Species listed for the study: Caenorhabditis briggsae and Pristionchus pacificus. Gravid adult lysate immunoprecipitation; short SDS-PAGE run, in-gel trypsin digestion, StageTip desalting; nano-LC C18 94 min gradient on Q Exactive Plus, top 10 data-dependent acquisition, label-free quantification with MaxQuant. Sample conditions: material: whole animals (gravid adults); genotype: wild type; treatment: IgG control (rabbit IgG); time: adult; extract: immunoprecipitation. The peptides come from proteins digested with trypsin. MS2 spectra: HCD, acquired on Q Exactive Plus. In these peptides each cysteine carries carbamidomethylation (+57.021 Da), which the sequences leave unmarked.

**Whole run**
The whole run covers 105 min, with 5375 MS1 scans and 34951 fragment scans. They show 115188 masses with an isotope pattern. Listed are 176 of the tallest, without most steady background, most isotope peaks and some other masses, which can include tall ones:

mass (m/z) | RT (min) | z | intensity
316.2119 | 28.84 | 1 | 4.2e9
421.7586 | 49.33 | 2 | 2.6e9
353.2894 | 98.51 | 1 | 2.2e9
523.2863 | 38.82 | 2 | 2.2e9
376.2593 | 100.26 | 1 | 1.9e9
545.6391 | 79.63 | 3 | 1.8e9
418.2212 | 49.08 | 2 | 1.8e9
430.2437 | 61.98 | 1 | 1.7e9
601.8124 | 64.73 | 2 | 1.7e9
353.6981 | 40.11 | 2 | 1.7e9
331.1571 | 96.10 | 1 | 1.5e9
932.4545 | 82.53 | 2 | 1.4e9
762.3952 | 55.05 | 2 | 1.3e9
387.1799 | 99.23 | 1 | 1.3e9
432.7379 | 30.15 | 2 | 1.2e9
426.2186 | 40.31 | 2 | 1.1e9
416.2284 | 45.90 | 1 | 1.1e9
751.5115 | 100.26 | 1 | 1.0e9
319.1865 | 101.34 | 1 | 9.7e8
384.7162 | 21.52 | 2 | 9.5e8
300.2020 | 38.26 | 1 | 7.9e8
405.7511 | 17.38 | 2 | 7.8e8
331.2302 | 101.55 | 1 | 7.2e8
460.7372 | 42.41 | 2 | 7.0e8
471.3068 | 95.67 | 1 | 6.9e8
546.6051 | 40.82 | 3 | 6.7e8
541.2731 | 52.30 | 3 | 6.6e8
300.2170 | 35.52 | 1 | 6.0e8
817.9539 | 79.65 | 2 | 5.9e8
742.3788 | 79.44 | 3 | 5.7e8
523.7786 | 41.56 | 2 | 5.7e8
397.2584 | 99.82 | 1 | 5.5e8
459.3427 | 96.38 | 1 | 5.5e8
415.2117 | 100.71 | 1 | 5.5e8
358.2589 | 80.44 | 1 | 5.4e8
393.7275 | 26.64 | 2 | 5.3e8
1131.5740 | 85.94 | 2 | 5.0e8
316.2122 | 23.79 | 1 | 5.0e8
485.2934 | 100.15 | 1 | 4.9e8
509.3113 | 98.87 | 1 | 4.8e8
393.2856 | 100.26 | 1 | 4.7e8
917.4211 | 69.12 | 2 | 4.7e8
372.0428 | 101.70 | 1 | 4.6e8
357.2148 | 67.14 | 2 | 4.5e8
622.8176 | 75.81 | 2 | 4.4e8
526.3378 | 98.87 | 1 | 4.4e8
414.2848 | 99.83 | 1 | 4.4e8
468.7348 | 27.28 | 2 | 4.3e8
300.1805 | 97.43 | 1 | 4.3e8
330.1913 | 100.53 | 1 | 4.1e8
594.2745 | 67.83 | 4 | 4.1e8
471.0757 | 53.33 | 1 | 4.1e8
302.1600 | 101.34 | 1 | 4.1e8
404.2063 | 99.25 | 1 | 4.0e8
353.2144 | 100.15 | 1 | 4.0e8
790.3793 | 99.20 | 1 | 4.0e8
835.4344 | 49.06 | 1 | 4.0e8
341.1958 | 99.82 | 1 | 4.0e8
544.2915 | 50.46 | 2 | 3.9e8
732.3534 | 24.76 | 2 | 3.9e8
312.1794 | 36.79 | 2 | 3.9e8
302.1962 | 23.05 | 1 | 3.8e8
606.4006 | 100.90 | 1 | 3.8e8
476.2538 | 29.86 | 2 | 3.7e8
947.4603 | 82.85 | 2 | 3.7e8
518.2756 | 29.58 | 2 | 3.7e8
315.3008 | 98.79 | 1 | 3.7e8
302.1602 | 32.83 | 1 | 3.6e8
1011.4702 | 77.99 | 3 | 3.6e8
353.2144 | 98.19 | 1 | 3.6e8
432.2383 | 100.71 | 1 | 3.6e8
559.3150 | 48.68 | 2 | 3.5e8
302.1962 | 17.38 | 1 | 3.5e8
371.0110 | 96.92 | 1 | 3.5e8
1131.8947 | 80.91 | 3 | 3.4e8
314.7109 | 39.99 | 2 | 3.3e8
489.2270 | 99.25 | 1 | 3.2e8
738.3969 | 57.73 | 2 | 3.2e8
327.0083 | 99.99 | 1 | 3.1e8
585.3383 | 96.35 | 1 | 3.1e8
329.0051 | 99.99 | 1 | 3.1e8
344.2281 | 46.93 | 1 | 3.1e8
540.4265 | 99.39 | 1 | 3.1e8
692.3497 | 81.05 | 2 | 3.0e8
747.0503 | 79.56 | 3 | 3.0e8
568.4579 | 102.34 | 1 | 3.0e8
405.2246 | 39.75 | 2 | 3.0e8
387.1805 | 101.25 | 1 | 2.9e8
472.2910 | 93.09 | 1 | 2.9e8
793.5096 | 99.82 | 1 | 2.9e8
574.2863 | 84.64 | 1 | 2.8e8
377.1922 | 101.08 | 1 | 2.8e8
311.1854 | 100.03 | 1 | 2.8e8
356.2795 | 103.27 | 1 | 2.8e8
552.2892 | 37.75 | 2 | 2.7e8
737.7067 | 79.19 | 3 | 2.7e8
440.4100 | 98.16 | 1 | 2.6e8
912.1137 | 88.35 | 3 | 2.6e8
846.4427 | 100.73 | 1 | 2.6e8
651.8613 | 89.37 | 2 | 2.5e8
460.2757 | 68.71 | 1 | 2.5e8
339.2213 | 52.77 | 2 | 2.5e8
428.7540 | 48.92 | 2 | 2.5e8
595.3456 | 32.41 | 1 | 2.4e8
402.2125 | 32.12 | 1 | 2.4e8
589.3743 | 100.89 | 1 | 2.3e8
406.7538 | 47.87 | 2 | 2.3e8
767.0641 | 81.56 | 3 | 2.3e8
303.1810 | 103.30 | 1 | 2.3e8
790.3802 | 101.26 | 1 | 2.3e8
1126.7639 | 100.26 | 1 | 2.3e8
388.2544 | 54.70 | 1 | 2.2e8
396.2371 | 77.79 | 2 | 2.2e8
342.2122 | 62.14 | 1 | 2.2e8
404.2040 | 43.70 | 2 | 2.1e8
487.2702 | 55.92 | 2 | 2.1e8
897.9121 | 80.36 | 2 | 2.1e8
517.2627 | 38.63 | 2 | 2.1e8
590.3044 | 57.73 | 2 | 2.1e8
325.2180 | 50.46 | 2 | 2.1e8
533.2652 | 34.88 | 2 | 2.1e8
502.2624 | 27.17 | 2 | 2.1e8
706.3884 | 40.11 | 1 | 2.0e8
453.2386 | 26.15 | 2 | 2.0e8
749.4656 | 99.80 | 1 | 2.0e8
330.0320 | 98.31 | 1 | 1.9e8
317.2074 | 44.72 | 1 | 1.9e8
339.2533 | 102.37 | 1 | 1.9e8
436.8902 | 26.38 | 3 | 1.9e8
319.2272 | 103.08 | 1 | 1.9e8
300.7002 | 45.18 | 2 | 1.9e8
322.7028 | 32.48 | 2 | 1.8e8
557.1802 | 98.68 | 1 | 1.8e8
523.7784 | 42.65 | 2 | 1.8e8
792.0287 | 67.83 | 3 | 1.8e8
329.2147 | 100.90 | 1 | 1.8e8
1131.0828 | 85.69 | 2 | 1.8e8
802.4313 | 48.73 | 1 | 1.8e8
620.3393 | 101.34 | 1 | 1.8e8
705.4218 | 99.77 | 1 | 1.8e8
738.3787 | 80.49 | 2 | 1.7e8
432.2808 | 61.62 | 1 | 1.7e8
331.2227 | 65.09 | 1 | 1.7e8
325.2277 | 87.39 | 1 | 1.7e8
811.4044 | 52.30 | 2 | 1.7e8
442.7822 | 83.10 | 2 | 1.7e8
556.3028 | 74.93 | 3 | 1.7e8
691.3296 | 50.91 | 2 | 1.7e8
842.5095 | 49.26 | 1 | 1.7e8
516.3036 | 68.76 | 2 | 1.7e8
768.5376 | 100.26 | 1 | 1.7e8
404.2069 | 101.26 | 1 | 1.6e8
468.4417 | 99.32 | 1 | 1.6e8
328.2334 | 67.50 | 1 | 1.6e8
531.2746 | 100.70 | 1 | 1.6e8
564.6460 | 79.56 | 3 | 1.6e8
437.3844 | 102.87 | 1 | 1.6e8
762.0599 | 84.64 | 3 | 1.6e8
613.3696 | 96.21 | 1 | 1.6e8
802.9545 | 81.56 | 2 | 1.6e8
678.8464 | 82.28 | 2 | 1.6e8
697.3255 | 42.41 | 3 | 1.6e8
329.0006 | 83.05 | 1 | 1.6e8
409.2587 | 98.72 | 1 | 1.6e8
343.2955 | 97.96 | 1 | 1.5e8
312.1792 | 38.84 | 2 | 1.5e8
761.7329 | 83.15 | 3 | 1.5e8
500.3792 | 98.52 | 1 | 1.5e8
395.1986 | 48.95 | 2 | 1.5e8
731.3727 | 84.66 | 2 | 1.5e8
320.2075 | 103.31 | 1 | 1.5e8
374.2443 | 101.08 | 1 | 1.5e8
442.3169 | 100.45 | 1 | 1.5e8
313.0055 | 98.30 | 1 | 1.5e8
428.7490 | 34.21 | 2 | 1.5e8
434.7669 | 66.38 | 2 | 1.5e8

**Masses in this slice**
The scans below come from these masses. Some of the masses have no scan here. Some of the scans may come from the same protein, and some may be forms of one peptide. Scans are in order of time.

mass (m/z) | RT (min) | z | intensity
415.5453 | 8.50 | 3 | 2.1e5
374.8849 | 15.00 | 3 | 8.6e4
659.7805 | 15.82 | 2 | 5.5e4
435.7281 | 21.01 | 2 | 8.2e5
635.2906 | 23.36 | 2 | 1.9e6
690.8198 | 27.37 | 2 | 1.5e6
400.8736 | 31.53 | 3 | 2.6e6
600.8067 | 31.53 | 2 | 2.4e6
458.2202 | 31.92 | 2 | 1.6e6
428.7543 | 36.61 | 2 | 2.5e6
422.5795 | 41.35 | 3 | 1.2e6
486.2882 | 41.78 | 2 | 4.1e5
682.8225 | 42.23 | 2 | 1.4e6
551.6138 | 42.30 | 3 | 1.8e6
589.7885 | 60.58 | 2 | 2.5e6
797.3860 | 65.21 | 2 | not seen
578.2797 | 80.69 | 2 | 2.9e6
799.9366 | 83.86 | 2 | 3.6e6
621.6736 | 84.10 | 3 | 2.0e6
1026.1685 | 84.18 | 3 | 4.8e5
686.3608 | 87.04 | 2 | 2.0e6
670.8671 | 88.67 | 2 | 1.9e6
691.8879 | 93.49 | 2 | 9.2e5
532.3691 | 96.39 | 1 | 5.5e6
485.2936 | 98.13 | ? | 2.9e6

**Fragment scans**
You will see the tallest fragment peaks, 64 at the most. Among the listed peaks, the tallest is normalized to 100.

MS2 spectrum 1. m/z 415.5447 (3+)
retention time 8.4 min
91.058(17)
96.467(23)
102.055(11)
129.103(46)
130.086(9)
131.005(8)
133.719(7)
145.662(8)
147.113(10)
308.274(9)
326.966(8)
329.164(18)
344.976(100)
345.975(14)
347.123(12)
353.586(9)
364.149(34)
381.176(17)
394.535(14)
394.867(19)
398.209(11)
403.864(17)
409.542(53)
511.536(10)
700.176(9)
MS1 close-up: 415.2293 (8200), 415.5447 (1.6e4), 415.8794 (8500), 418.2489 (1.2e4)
Likeliest peptide: unassigned

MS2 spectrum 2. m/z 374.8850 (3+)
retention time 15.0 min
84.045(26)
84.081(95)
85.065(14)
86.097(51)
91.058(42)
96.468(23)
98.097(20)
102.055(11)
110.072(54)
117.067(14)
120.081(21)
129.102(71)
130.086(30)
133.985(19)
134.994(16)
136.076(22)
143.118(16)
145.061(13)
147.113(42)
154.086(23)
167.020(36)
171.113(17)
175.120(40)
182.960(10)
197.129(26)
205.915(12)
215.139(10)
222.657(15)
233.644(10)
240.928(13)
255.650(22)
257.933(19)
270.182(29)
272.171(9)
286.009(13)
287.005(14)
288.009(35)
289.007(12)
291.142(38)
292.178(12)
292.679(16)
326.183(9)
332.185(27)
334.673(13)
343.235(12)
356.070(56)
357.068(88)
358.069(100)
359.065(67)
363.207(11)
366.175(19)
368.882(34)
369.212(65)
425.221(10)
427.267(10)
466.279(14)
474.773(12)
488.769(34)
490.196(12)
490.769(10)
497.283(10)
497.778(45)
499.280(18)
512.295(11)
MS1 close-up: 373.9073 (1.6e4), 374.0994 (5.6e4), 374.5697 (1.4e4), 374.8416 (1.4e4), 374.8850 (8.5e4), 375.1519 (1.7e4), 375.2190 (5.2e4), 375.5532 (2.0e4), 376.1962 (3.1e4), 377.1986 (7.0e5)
Likeliest peptide: unidentified

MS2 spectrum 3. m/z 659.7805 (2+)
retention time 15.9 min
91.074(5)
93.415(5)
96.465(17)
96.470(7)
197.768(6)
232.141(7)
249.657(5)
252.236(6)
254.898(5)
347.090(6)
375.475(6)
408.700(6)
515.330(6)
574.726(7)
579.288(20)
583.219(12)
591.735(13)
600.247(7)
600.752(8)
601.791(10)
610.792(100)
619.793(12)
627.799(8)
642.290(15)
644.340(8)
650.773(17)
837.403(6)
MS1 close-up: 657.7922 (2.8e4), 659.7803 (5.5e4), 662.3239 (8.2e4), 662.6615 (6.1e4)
Likeliest peptide: none found

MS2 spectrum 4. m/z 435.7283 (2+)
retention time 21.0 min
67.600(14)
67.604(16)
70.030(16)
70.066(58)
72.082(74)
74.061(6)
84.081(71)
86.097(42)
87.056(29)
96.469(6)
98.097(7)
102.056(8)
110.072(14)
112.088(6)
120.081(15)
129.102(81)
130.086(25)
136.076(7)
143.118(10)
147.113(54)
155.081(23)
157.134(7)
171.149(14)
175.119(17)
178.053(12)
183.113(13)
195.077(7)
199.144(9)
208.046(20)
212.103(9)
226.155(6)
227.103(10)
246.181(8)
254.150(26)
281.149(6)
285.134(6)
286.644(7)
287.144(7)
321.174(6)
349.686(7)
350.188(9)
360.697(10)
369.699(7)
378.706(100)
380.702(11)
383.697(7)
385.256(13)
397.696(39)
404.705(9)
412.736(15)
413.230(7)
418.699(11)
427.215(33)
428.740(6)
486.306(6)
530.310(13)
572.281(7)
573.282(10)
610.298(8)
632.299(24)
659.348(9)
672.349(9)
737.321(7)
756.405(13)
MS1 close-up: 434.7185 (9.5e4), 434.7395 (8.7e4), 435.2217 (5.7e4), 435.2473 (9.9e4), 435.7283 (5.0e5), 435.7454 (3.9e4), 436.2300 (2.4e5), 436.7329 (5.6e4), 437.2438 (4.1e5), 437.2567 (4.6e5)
Likeliest peptide: NPEHFVK
Est. probability: 98%
Explained peaks: y6 2+ at 378.706; y1-H2O at 129.102; immonium V at 72.082; immonium K-NH3 at 84.081; immonium P at 70.066; y1 at 147.113; parent-NH3 2+ at 427.215; a1 at 87.056; y1-NH3 at 130.086; immonium F at 120.081; immonium H at 110.072; y4 at 530.310; y6 at 756.405; int PE at 227.103; y5 at 659.348; b2 at 212.103; immonium E at 102.056; int PEHFV at 610.298; y2 at 246.181; b2-NH3 at 195.077; y6-H2O 2+ at 369.699; y5-H2O 2+ at 321.174; int HF at 285.134

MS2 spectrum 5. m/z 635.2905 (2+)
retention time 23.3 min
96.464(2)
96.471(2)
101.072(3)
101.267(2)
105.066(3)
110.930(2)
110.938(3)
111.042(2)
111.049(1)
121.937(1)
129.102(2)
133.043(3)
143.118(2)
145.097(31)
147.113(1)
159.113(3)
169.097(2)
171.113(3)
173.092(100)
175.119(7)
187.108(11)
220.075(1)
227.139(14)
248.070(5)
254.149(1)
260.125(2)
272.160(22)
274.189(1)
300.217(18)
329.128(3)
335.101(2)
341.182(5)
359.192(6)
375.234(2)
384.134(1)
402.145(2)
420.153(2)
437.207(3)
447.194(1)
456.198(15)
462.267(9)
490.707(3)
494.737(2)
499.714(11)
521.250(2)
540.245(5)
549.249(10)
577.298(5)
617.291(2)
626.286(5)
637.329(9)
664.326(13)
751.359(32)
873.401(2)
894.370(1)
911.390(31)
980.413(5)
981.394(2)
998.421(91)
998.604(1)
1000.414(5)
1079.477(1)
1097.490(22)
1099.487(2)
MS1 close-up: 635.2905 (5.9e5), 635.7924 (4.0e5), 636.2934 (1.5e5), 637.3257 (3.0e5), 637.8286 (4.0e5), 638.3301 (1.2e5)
Likeliest peptide: TAVSCSSDSTVR
Est. probability: 99%
Explained peaks: b2 at 173.092; y9 at 998.421; y7 at 751.359; a2 at 145.097; y8 at 911.390; b3 at 272.160; y10 at 1097.490; y8 2+ at 456.198; y6 at 664.326; int VS at 187.108; y9 2+ at 499.714; y10 2+ at 549.249; y4 at 462.267; y1 at 175.119; b4 at 359.192; parent-H2O 2+ at 626.286; int SC at 248.070; y9-H2O at 980.413; y10-H2O 2+ at 540.245; y5 at 577.298; b4-H2O at 341.182; int AV at 171.113; int VS-CO at 159.113; immonium C(cam) at 133.043; y9-H2O 2+ at 490.707; y9-NH3 at 981.394; int AV-CO at 143.118; int VS-H2O at 169.097; y3 at 375.234; int SCS at 335.101; b3-H2O at 254.149; y8-H2O 2+ at 447.194; int SC-CO at 220.075; y2 at 274.189; y8-NH3 at 894.370; y10-H2O at 1079.477

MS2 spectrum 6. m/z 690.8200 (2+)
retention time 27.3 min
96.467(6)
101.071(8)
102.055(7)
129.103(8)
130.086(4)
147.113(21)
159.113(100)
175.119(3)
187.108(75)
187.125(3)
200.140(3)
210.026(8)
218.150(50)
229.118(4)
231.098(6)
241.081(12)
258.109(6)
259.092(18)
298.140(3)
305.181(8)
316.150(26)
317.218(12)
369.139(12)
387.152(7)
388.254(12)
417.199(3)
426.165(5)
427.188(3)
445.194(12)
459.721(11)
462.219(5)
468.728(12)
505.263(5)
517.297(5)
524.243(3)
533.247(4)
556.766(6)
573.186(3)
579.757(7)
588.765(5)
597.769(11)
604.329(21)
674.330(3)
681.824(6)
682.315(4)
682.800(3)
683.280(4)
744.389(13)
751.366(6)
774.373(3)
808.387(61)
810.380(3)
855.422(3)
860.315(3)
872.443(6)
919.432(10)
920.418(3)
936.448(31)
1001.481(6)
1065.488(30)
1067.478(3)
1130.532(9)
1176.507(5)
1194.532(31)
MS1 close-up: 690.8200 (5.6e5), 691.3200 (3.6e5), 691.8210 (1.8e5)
Likeliest peptide: SVEEQGM(ox)SEAVAK
Est. probability: 99%
Explained peaks: a2 at 159.113; b2 at 187.108; y8 at 808.387; y2 at 218.150; y9 at 936.448; y11 at 1194.532; y10 at 1065.488; b3 at 316.150; y1 at 147.113; y6 at 604.329; int EE at 259.092; y8-CH4SO at 744.389; b4 at 445.194; y3 at 317.218; y4 at 388.254; int EE-H2O at 241.081; int EEQ-H2O at 369.139; y9 2+ at 468.728; y9-H2O 2+ at 459.721; y11 2+ at 597.769; y11-CH4SO at 1130.532; y1-H2O at 129.103; immonium Q at 101.071; int EEQ at 387.152; immonium E at 102.055; y9-CH4SO at 872.443; y7 at 751.366; int EQ at 258.109; int EE-CO at 231.098; y11-H2O 2+ at 588.765; y5 at 517.297; y1-NH3 at 130.086; y10 2+ at 533.247; int VE at 229.118; b3-H2O at 298.140; a4 at 417.199; y2-H2O at 200.140; y10-H2O 2+ at 524.243

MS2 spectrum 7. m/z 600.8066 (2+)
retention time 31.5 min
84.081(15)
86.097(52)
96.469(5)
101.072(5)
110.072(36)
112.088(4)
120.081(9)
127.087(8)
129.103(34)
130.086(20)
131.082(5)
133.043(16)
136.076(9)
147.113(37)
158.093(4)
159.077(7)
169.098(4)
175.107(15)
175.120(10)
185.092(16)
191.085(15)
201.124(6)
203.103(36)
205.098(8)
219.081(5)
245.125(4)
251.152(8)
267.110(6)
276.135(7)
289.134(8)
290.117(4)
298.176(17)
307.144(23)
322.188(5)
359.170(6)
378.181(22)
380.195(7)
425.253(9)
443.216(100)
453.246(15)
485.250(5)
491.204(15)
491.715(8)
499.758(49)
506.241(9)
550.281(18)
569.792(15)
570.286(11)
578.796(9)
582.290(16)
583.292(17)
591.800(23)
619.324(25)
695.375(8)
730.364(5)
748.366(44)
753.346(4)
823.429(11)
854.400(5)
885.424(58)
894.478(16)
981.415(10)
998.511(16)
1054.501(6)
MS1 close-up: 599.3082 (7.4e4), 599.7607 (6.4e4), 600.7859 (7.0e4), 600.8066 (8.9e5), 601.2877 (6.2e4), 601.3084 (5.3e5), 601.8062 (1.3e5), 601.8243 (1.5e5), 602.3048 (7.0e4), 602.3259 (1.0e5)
Likeliest peptide: TTIHELQACK
Est. probability: 99%
Explained peaks: y7 2+ at 443.216; y7 at 885.424; immonium L/I at 86.097; y8 2+ at 499.758; y6 at 748.366; y1 at 147.113; immonium H at 110.072; b2 at 203.103; y1-H2O at 129.103; y5 at 619.324; parent-H2O 2+ at 591.800; y2 at 307.144; y3 at 378.181; y1-NH3 at 130.086; y9 2+ at 550.281; b3-H2O at 298.176; immonium C(cam) at 133.043; b5 at 582.290; b2-H2O at 185.092; y8 at 998.511; b4 at 453.246; immonium K-NH3 at 84.081; a2 at 175.107; b7 at 823.429; a4 at 425.253; y4 at 506.241; int IH at 251.152; b6 at 695.375; y2-H2O at 289.134; int IHE at 380.195; b9 at 1054.501; int HE at 267.110; immonium Q at 101.072; y2-NH3 at 290.117

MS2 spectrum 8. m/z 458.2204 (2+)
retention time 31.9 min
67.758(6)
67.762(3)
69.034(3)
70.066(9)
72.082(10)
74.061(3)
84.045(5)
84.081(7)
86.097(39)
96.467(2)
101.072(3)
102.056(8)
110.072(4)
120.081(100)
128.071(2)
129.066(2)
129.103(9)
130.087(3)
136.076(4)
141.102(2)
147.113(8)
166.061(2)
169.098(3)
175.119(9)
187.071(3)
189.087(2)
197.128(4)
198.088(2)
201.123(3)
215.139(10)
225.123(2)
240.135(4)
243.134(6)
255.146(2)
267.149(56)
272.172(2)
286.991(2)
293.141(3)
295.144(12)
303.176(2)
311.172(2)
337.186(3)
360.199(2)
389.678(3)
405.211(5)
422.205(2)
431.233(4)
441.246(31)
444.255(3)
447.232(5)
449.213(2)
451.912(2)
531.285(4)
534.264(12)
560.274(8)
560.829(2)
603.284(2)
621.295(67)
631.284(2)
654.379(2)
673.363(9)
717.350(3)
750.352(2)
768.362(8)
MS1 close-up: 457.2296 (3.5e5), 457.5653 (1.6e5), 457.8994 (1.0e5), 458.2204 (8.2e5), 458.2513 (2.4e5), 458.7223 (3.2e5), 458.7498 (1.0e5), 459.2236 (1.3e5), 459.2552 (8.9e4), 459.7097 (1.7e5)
Likeliest peptide: FFSSSANR
Est. probability: 99%
Explained peaks: immonium F at 120.081; y6 at 621.295; a2 at 267.149; b2 at 295.144; y5 at 534.264; y1 at 175.119; y7 at 768.362; y4 at 447.232; y6-H2O at 603.284; parent-H2O 2+ at 449.213; y3 at 360.199; y7-H2O at 750.352

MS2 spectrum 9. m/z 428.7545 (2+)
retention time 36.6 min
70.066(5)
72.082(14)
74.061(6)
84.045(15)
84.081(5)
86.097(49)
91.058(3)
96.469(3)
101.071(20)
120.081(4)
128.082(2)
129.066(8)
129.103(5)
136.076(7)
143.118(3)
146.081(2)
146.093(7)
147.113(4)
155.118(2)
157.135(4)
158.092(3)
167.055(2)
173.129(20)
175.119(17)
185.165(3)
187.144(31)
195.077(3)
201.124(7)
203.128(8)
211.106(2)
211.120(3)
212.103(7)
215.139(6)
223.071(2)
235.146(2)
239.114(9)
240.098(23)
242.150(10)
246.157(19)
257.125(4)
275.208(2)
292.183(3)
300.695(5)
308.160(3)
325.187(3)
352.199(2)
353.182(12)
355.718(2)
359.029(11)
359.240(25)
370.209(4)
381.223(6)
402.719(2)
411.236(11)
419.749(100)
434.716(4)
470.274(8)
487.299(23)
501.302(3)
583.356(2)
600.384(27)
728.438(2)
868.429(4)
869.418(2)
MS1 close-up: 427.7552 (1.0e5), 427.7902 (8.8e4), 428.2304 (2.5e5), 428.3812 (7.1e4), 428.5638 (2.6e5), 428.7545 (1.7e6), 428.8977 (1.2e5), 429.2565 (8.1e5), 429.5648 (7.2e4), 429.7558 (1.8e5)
Likeliest peptide: QQLQLAR
Est. probability: 85%
Other candidates: QQLQIAR (10%)
Leucine and isoleucine cannot be told apart here.
Explained peaks under the best match: parent-H2O 2+ at 419.749; immonium L/I at 86.097; y5 at 600.384; y3 at 359.240; b2-NH3 at 240.098; y4 at 487.299; a1 at 101.071; y2 at 246.157; y1 at 175.119; immonium Q-NH3 at 84.045; b3-NH3 at 353.182; int QL at 242.150; b2-H2O at 239.114; y4-NH3 at 470.274; y5 2+ at 300.695; b2 at 257.125; b3 at 370.209; y5-NH3 2+ at 292.183; y1-NH3 at 158.092; y6 at 728.438; b3-H2O at 352.199; y5-NH3 at 583.356

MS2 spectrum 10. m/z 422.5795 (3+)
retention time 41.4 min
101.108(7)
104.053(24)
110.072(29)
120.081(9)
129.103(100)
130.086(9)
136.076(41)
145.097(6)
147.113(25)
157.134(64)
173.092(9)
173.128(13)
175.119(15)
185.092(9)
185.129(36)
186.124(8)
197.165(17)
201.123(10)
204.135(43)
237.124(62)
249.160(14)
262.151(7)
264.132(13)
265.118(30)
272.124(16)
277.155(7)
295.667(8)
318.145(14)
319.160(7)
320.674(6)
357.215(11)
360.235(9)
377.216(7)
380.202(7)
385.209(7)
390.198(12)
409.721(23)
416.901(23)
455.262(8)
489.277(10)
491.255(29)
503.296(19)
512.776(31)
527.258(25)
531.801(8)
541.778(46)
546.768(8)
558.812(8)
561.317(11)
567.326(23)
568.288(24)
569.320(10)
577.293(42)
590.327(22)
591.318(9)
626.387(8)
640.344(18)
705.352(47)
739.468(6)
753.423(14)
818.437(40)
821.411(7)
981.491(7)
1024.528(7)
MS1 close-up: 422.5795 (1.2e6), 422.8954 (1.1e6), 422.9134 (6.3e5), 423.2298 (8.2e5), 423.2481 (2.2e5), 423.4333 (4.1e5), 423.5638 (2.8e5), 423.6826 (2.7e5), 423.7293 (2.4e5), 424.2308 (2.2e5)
Likeliest peptide: KIN(deam)GVILHADGK
Est. probability: 99%
Explained peaks: y1-H2O at 129.103; y2 at 204.135; y10 2+ at 512.776; immonium H at 110.072; y1 at 147.113; y5 at 527.258; parent-NH3 3+ at 416.901; y6 at 640.344; int N(deam)GV at 272.124; y7 at 753.423; y5 2+ at 264.132; y4 at 390.198; b3 at 357.215; y11 2+ at 569.320; y1-NH3 at 130.086; y9 2+ at 455.262; b10 2+ at 531.801; y2-H2O at 186.124; b6 at 626.387; a1 at 101.108; y3 at 319.160; int IN(deam)GV at 385.209; y7 2+ at 377.216; b7 at 739.468; y6 2+ at 320.674

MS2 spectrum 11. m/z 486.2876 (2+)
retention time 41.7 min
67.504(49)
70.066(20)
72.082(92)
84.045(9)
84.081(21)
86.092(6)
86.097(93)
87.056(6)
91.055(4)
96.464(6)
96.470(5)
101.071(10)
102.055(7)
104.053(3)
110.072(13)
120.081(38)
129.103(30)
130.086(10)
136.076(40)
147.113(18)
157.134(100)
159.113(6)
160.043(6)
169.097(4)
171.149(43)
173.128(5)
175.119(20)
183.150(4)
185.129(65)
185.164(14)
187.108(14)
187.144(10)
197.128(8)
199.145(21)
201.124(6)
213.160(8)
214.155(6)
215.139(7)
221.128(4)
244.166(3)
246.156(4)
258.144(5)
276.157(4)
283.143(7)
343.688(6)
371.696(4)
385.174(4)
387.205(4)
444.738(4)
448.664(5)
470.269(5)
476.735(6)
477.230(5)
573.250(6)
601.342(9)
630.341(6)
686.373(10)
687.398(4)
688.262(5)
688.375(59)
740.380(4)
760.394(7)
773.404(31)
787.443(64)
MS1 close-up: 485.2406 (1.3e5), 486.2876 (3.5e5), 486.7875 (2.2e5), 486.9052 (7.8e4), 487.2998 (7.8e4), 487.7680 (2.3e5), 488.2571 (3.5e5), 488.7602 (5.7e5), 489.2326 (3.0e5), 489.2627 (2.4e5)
Likeliest peptide: AIVSNQLAR
Est. probability: 95%
Explained peaks: a2 at 157.134; immonium L/I at 86.097; immonium V at 72.082; b2 at 185.129; y7 at 787.443; y6 at 688.375; y1 at 175.119; int IV-CO at 185.164; int VS at 187.108; immonium Q at 101.071; immonium Q-NH3 at 84.045; y5 at 601.342; int IV at 213.160; int VS-CO at 159.113; immonium N at 87.056; y4-NH3 at 470.269; int VS-H2O at 169.097; y2 at 246.156

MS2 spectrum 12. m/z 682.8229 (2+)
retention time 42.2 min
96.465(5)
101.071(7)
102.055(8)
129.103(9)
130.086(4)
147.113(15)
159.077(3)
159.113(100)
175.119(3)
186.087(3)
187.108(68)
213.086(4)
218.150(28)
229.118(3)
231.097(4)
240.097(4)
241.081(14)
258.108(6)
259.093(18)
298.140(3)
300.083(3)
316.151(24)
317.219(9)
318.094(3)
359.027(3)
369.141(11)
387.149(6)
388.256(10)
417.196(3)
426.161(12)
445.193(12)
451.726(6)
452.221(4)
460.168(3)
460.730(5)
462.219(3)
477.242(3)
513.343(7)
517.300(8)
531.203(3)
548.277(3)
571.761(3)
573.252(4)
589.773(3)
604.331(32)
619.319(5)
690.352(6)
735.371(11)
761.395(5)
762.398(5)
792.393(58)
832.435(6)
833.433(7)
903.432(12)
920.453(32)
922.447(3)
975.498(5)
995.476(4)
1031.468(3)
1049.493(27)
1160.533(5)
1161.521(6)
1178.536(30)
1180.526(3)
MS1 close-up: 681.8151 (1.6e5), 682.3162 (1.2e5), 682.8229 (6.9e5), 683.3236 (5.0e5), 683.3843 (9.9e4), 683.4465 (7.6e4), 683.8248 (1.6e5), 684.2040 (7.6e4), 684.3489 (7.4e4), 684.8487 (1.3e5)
Relative to scan 6, this peptide measures about 15.99 Da lighter. Shared peaks include that scan's b3, b4, y1, y2, y3, y4, y5 and y6. Moved by the same mass, divided by the ion's charge: that scan's y7 to 735.371, y8 to 792.393, y9 to 920.453, y9 2+ to 460.730, y10 to 1049.493.
Likeliest peptide: SVEEQGMSEAVAK
Est. probability: 99%
Explained peaks: a2 at 159.113; b2 at 187.108; y8 at 792.393; y9 at 920.453; y6 at 604.331; y11 at 1178.536; y2 at 218.150; y10 at 1049.493; b3 at 316.151; int EE at 259.093; y1 at 147.113; int EE-H2O at 241.081; y9-NH3 at 903.432; b4 at 445.193; y7 at 735.371; int EEQ-H2O at 369.141; y4 at 388.256; y3 at 317.219; y1-H2O at 129.103; immonium E at 102.055; y5 at 517.300; immonium Q at 101.071; y9-H2O 2+ at 451.726; int EQ at 258.108; int EEQ at 387.149; y11-NH3 at 1161.521; y11-H2O at 1160.533; y9 2+ at 460.730; int EE-CO at 231.097; int EQ-H2O at 240.097; y1-NH3 at 130.086; b5 at 573.252; a4 at 417.196; int VE at 229.118; b3-H2O at 298.140; y11 2+ at 589.773; int QG at 186.087

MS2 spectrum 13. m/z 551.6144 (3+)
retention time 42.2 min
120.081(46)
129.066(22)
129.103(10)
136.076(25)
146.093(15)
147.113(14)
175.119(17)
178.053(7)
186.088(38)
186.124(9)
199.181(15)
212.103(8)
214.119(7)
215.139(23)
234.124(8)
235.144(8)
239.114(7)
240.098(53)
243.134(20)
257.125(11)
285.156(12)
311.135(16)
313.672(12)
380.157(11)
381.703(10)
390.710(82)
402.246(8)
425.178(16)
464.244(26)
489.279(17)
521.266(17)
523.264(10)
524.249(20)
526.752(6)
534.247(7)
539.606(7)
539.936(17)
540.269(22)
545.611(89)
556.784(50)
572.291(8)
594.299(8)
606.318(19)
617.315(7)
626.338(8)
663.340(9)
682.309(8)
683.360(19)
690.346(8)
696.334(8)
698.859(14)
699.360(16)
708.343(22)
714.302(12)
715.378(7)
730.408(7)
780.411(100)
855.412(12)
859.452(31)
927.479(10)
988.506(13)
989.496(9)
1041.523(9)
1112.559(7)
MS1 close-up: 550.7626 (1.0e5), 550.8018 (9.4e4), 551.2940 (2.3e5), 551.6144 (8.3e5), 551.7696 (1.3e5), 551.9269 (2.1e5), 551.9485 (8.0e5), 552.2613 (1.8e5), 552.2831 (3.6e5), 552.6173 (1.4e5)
Likeliest peptide: QQANVANFPGHSGAVR
Est. probability: 99%
Explained peaks: y8 at 780.411; parent-H2O 3+ at 545.611; y8 2+ at 390.710; b2-NH3 at 240.098; y11 2+ at 556.784; immonium F at 120.081; int AN at 186.088; y9 2+ at 464.244; b7-H2O at 708.343; int GA at 129.066; b5-NH3 at 524.249; y7 at 683.360; y12 2+ at 606.318; y5 at 489.279; y1 at 175.119; y10 2+ at 521.266; b3-NH3 at 311.135; y14 2+ 13C at 699.360; b4-NH3 at 425.178; y14 2+ at 698.859; b8-H2O at 855.412; y6 2+ at 313.672; int ANV at 285.156; b2 at 257.125; b5-H2O at 523.264; y9 at 927.479; y8-H2O 2+ at 381.703; y10 at 1041.523; y13 2+ at 663.340; int NV-CO at 186.124; y4 at 402.246; y14-NH3 2+ at 690.346; y6 at 626.338; b6-H2O at 594.299; int NV at 214.119; y11 at 1112.559; b2-H2O at 239.114

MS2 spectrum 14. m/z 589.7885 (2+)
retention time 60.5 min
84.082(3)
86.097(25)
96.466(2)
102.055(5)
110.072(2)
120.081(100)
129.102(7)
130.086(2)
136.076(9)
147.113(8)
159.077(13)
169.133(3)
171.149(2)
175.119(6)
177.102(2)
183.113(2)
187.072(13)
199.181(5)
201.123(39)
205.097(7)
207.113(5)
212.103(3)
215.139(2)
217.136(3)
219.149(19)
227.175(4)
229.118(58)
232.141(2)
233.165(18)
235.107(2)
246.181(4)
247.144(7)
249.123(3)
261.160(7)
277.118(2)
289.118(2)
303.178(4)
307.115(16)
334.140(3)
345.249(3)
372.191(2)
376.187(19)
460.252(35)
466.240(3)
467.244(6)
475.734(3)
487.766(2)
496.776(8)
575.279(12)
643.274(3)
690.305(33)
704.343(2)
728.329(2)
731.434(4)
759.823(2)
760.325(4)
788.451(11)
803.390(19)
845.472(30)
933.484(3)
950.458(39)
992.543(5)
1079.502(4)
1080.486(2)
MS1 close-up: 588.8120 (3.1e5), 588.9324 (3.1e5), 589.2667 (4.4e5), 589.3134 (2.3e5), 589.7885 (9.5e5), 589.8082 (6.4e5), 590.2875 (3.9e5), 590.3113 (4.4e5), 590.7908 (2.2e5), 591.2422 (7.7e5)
Likeliest peptide: VEFIDDPTSR
Est. probability: 99%
Explained peaks: immonium F at 120.081; b2 at 229.118; a2 at 201.123; y8 at 950.458; y4 at 460.252; y6 at 690.305; immonium L/I at 86.097; y7 at 803.390; b3 at 376.187; int FI-CO at 233.165; y5 at 575.279; int FI at 261.160; y1 at 175.119; immonium E at 102.055; y9 at 1079.502; y8 2+ at 475.734; int EF-CO at 249.123; int EF at 277.118

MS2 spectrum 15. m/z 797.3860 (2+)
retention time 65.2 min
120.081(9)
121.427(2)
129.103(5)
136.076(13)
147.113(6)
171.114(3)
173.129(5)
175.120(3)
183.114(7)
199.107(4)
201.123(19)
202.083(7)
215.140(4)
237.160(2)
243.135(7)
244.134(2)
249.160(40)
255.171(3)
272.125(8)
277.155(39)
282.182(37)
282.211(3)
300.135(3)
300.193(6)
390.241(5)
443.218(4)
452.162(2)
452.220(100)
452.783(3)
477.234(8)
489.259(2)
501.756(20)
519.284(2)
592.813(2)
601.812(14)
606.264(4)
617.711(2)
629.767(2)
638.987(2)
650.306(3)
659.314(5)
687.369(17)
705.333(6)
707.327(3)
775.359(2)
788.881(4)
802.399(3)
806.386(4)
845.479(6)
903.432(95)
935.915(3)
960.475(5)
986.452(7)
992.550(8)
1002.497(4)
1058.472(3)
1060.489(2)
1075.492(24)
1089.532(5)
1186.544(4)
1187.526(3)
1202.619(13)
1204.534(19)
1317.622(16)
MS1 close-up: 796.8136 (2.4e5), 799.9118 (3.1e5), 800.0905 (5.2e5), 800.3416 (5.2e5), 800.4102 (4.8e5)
Likeliest peptide: YIIEN(deam)GTDPISNEK
Est. probability: 98%
Explained peaks: y8 2+ at 452.220; y8 at 903.432; a2 at 249.160; b2 at 277.155; y10 at 1075.492; int IS at 201.123; y11 at 1204.534; y6 at 687.369; y12 at 1317.622; immonium Y at 136.076; y4 at 477.234; int IE at 243.135; b9-H2O at 986.452; int SN at 202.083; int IS-H2O at 183.114; y1 at 147.113; y1-H2O at 129.103; y12 2+ at 659.314; b3 at 390.241; y9 at 960.475; int IS-CO at 173.129; y8-H2O 2+ at 443.218; parent-NH3 2+ at 788.881; int IE-CO at 215.140; y10-NH3 at 1058.472; y7 at 802.399; y12-H2O 2+ at 650.306; b7-NH3 at 775.359; b4 at 519.284

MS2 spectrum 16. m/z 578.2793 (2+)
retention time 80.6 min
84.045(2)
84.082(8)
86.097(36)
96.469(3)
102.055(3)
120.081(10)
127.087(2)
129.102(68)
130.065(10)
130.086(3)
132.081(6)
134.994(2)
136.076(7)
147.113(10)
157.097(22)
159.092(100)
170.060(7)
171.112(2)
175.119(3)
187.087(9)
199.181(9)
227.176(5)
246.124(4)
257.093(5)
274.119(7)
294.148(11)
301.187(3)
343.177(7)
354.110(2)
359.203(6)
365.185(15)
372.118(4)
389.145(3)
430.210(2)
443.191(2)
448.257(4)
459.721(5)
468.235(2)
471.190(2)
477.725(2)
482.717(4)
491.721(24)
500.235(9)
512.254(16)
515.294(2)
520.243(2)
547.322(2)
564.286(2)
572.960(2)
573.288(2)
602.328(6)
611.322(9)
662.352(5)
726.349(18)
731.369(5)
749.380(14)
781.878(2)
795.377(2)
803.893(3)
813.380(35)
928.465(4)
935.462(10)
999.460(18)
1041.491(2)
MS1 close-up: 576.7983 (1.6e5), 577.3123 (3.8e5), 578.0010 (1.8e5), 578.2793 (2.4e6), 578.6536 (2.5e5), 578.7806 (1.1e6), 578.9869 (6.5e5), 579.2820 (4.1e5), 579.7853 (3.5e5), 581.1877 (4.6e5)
Likeliest peptide: GVWSDVFAM(ox)K
Est. probability: 99%
Explained peaks: immonium W at 159.092; a2 at 129.102; y7 at 813.380; y8-NH3 2+ at 491.721; b2 at 157.097; y8 at 999.460; y6 at 726.349; y4 at 512.254; y3 at 365.185; y7-CH4SO at 749.380; y2 at 294.148; immonium F at 120.081; y8-CH4SO at 935.462; y1 at 147.113; y8 2+ at 500.235; y5 at 611.322; immonium K-NH3 at 84.082; int WS at 274.119; b3 at 343.177; y6-CH4SO at 662.352; y4-CH4SO at 448.257; int WS-CO at 246.124; y1-NH3 at 130.086; int WSD at 389.145; y3-CH4SO at 301.187; y5-CH4SO at 547.322; y7-H2O at 795.377; y8-CH4SO 2+ at 468.235; b4 at 430.210

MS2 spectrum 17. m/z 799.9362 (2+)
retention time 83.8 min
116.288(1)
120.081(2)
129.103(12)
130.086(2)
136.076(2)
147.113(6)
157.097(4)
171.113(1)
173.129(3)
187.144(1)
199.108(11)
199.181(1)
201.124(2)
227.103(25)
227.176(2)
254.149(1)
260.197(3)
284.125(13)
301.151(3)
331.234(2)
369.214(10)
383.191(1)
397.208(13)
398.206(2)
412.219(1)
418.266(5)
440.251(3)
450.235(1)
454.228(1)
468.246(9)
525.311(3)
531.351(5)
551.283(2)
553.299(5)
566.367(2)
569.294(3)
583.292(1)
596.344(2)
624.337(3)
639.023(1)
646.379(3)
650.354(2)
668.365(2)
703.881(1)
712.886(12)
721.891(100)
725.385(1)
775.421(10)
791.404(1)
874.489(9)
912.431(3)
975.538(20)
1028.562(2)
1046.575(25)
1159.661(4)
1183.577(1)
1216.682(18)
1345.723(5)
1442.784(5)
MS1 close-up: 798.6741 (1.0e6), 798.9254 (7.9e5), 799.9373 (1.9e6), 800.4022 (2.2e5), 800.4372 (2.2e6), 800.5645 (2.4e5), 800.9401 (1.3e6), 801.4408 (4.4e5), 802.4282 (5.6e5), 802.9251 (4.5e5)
Likeliest peptide: GVPEGLATVEDISAIK
Est. probability: 99%
Explained peaks: y14 2+ at 721.891; y10 at 1046.575; int PE at 227.103; y9 at 975.538; y12 at 1216.682; int PEG at 284.125; int PEGL at 397.208; y14-H2O 2+ at 712.886; a2 at 129.103; int PE-CO at 199.108; y7 at 775.421; y8 at 874.489; int PEGLA at 468.246; y1 at 147.113; y4 at 418.266; y14 at 1442.784; y5 at 531.351; b6 at 553.299; y13 at 1345.723; y11 at 1159.661; b2 at 157.097; y2 at 260.197; int PEGLAT at 569.294; y6 at 646.379; b7 at 624.337; int TV-CO at 173.129; y1-NH3 at 130.086; y3 at 331.234; int TV at 201.124; a7 at 596.344; y10-H2O at 1028.562; b3 at 254.149; b8 at 725.385; b4 at 383.191; int GL at 171.113

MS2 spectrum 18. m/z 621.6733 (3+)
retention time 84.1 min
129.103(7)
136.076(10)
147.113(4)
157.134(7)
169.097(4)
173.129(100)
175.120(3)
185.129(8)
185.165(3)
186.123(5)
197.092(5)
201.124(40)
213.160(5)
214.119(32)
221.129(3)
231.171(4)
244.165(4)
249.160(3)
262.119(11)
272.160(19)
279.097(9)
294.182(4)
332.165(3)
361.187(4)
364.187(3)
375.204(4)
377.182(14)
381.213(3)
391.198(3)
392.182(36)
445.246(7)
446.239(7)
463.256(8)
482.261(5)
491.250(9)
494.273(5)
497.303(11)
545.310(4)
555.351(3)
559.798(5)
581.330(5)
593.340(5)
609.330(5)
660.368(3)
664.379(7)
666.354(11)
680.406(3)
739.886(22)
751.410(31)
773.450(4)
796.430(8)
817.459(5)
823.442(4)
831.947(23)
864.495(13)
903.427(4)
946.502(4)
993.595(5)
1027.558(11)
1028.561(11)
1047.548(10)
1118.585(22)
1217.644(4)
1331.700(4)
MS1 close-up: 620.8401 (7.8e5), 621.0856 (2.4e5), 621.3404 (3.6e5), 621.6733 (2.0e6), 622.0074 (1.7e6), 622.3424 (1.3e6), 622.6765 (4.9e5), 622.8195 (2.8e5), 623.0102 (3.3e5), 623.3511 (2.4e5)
Likeliest peptide: TVALFNVATEHVVTSFK
Est. probability: 99%
Explained peaks: a2 at 173.129; b2 at 201.124; int NV at 214.119; y15 2+ at 831.947; y13 2+ at 739.886; y10 at 1118.585; b3 at 272.160; int FN at 262.119; y12 2+ at 666.354; y9 at 1047.548; y14 2+ at 796.430; int AL at 185.129; int ALFN at 446.239; int AL-CO at 157.134; y1-H2O at 129.103; y7 at 817.459; int NV-CO at 186.123; y4 at 482.261; y11 2+ at 609.330; y10 2+ at 559.798; y5 at 581.330; y8 at 946.502; y2 at 294.182; y1 at 147.113; y12 at 1331.700; y11 at 1217.644; int FNV at 361.187; int LFN at 375.204; a3 at 244.165; y3 at 381.213; y3-NH3 at 364.187

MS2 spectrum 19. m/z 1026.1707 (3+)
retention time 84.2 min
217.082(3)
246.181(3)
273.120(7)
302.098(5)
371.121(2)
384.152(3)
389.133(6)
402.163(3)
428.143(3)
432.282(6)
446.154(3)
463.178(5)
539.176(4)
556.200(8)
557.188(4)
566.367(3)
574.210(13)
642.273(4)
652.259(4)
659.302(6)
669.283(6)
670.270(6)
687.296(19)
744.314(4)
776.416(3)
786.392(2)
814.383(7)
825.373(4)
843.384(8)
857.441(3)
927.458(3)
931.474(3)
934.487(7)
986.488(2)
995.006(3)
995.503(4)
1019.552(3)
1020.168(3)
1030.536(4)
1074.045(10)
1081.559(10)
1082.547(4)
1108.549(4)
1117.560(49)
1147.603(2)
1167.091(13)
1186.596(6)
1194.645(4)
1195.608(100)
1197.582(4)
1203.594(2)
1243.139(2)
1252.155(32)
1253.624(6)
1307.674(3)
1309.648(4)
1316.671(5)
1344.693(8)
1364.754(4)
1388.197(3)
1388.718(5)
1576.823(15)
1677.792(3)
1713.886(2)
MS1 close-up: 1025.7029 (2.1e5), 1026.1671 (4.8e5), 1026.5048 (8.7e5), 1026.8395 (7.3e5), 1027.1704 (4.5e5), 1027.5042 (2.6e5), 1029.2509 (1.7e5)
Likeliest peptide: GDESGQIGVSSAQFHPDGLIFGTGTADSVVK
Est. probability: 99%
Explained peaks: y24 2+ at 1195.608; y22 2+ at 1117.560; y25 2+ at 1252.155; b7 at 687.296; y16 at 1576.823; b6 at 574.210; y23 2+ at 1167.091; y11 at 1081.559; y21 2+ at 1074.045; b6-H2O at 556.200; b9 at 843.384; y27 2+ at 1344.693; y10 at 934.487; int SGQ at 273.120; b7-H2O at 669.283; a7 at 659.302; y4 at 432.282; b4 at 389.133; b7-NH3 at 670.270; y24-H2O 2+ at 1186.596; b3 at 302.098; y12 at 1194.645; y20 2+ at 1030.536; y19 2+ 13C at 995.503; y14 at 1364.754; b6-NH3 at 557.188; b8 at 744.314; b9-H2O at 825.373; y22-H2O 2+ at 1108.549; parent-H2O 3+ at 1020.168; y28 2+ at 1388.197; y17 2+ at 857.441; y26-NH3 2+ at 1307.674; int ESGQ at 402.163; y8 at 776.416; b5 at 446.154; int ES at 217.082; y2 at 246.181; y19 2+ at 995.006; b5-H2O at 428.143; y17 at 1713.886; y19-NH3 2+ at 986.488; y25-H2O 2+ at 1243.139; b4-H2O at 371.121

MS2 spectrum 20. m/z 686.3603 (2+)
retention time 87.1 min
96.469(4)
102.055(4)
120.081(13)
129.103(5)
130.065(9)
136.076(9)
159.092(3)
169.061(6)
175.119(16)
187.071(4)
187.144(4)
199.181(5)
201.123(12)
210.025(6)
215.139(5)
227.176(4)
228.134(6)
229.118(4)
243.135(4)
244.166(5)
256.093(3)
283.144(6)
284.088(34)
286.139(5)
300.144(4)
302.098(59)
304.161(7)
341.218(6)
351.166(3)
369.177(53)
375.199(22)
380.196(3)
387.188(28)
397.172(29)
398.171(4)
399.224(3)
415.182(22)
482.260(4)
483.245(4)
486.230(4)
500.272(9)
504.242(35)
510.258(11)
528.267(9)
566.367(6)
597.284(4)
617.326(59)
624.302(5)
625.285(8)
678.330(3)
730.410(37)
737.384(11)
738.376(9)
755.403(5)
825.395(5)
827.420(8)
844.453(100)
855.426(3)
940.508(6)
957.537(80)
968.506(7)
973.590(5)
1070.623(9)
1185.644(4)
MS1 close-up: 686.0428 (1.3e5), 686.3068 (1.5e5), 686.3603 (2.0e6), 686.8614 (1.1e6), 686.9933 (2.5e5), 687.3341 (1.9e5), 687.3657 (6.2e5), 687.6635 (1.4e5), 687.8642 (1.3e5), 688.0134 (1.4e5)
Likeliest peptide: EGDILNLLEAER
Est. probability: 99%
Explained peaks: y7 at 844.453; y8 at 957.537; y5 at 617.326; b3 at 302.098; y6 at 730.410; y4 at 504.242; b3-H2O at 284.088; b4-H2O at 397.172; a4 at 387.188; b4 at 415.182; y3 at 375.199; y1 at 175.119; int DI-CO at 201.123; b5-H2O at 510.258; b7-H2O at 737.384; y9 at 1070.623; b5 at 528.267; a5 at 500.272; y7-NH3 at 827.420; b6-NH3 at 625.285; y2 at 304.161; int ILN at 341.218; int LN at 228.134; y8-NH3 at 940.508; b2-H2O at 169.061; int GDI at 286.139; int IL-CO at 199.181; b6-H2O at 624.302; int LE-CO at 215.139; y10 at 1185.644; a1 at 102.055; b2 at 187.071; int LE at 243.135; int DI at 229.118; y4-H2O at 486.230; int IL at 227.176; int GDIL at 399.224

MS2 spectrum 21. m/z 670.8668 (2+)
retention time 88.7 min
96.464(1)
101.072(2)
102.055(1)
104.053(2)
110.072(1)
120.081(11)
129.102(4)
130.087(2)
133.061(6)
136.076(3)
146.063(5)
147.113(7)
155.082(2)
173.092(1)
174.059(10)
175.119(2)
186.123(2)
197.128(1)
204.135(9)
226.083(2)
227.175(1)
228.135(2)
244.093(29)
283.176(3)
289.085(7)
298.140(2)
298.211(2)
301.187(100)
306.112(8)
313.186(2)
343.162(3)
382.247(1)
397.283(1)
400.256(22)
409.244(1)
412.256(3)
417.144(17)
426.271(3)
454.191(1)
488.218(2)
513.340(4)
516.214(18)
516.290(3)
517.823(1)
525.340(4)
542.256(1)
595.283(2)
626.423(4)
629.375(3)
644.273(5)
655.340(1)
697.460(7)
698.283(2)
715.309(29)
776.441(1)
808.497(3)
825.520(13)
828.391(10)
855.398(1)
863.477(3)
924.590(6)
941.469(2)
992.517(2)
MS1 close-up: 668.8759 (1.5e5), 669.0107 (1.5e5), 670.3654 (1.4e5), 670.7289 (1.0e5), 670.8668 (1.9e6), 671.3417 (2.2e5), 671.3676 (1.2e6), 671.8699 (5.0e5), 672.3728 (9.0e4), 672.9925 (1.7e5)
Likeliest peptide: (ac)-MDQVQALIVPGK
Est. probability: 99%
Explained peaks: y3 at 301.187; b6 at 715.309; int DQ at 244.093; y4 at 400.256; b4 at 516.214; b3 at 417.144; y8 at 825.520; b7 at 828.391; b1 at 174.059; y2 at 204.135; b2 at 289.085; y7 at 697.460; y1 at 147.113; y9 at 924.590; b5 at 644.273; a1 at 146.063; y6 at 626.423; y1-H2O at 129.102; y5 at 513.340; int QALI at 426.271; y3-H2O at 283.176; y8-NH3 at 808.497; int VQAL at 412.256; int DQV at 343.162; int QAL at 313.186; b8 at 941.469; immonium Q at 101.072; int PG at 155.082; a4 at 488.218; b6-NH3 at 698.283; int QV at 228.135; int ALI at 298.211; immonium M at 104.053; y1-NH3 at 130.087; y2-H2O at 186.123; int LI at 227.175; int ALIV at 397.283; y4-H2O at 382.247; int VP at 197.128

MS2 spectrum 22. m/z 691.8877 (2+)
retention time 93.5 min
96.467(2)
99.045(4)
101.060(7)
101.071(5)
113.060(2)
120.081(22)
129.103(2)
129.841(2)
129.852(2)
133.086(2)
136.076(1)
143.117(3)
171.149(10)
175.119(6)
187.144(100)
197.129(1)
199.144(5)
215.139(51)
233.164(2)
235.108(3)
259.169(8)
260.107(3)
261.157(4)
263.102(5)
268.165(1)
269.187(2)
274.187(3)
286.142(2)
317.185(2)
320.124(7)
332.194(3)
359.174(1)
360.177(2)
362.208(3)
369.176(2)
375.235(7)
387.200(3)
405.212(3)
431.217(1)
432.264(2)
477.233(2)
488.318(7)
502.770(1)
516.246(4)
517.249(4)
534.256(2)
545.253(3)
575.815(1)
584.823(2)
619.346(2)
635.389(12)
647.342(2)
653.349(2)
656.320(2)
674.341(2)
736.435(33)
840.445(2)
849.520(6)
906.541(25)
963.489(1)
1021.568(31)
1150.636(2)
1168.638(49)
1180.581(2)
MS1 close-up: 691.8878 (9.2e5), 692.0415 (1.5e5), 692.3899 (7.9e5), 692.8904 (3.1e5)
Likeliest peptide: TLFDGLTFLTVR
Est. probability: 99%
Explained peaks: a2 at 187.144; b2 at 215.139; y10 at 1168.638; y6 at 736.435; y9 at 1021.568; y8 at 906.541; immonium F at 120.081; y5 at 635.389; int FDG at 320.124; y3 at 375.235; y4 at 488.318; y1 at 175.119; y7 at 849.520; int FD at 263.102; b5-H2O at 516.246; b3 at 362.208; int FD-CO at 235.108; y2 at 274.187; y10-H2O at 1150.636; y10 2+ at 584.823; b5 at 534.256; b4 at 477.233; a6 at 619.346; b6 at 647.342; int DGL at 286.142; y10-H2O 2+ at 575.815; b2-H2O at 197.129; y9-NH3 2+ at 502.770

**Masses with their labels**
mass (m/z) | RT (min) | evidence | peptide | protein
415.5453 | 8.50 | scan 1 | unknown | -
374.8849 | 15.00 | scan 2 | unknown | -
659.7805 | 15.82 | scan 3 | unknown | -
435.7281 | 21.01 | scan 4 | NPEHFVK | Structural maintenance of chromosomes protein 5 (A0A2A6D383)
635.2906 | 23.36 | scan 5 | TAVSCSSDSTVR | Pre-mRNA-processing factor 19 (A0A454XIM4)
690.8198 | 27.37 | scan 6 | SVEEQGM(ox)SEAVAK | Pre-mRNA-processing factor 19 (A0A454XIM4)
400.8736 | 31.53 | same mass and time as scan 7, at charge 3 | TTIHELQACK | Collagen (A0A2A6BI51)
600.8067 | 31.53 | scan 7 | TTIHELQACK | Collagen (A0A2A6BI51)
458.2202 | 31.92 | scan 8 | FFSSSANR | Structural maintenance of chromosomes protein 5 (A0A2A6D383)
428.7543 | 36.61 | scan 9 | QQLQLAR | Pre-mRNA-processing factor 19 (A0A454XIM4)
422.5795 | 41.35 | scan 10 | KIN(deam)GVILHADGK | Pre-mRNA-processing factor 19 (A0A454XIM4)
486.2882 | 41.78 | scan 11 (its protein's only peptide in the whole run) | AIVSNQLAR | Phospholipase B-like (A0A2A6CEX8) (rests on one peptide)
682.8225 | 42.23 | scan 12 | SVEEQGMSEAVAK | Pre-mRNA-processing factor 19 (A0A454XIM4)
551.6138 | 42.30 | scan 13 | QQANVANFPGHSGAVR | Pre-mRNA-processing factor 19 (A0A454XIM4)
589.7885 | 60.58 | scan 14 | VEFIDDPTSR | rps-28
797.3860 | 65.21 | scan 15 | YIIEN(deam)GTDPISNEK | Pre-mRNA-processing factor 19 (A0A454XIM4)
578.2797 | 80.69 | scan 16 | GVWSDVFAM(ox)K | Collagen (A0A2A6BI51)
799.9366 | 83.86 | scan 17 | GVPEGLATVEDISAIK | Pre-mRNA-processing factor 19 (A0A454XIM4)
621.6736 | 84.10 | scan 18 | TVALFNVATEHVVTSFK | Pre-mRNA-processing factor 19 (A0A454XIM4)
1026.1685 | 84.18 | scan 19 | GDESGQIGVSSAQFHPDGLIFGTGTADSVVK | Pre-mRNA-processing factor 19 (A0A454XIM4)
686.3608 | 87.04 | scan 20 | EGDILNLLEAER | rps-28
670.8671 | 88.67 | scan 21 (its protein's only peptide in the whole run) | (ac)-MDQVQALIVPGK | Phosphomevalonate kinase (A0A8R1YWL5) (rests on one peptide)
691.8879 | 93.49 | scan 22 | TLFDGLTFLTVR | Carboxypeptidase (A0A2A6D3E7)
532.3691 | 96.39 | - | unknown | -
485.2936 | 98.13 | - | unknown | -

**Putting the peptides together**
- Scans 4 and 8: 2 peptides of Structural maintenance of chromosomes protein 5 (WBGene00112337, A0A2A6D383, Pristionchus pacificus). These scans cover residues 395-401 and 449-456 of its 2362 residues.
- Scans 5, 6, 9, 10, 12, 13, 15, 17, 18 and 19: 9 peptides of Pre-mRNA-processing factor 19 (WBGene00104916, A0A454XIM4, Pristionchus pacificus). These scans cover residues 33-46, 95-101, 153-165, 184-199, 233-249, 254-277, 334-364 and 370-385 of its 494 residues.
- Scans 7 and 16: 2 peptides of Collagen (WBGene00281282, A0A2A6BI51, Pristionchus pacificus). These scans cover residues 18-27 and 336-345 of its 347 residues.
- Scans 14 and 20: 2 peptides of Small ribosomal subunit protein eS28 (rps-28, A6YNJ5, Pristionchus pacificus). These scans cover residues 28-37 and 49-60 of its 66 residues.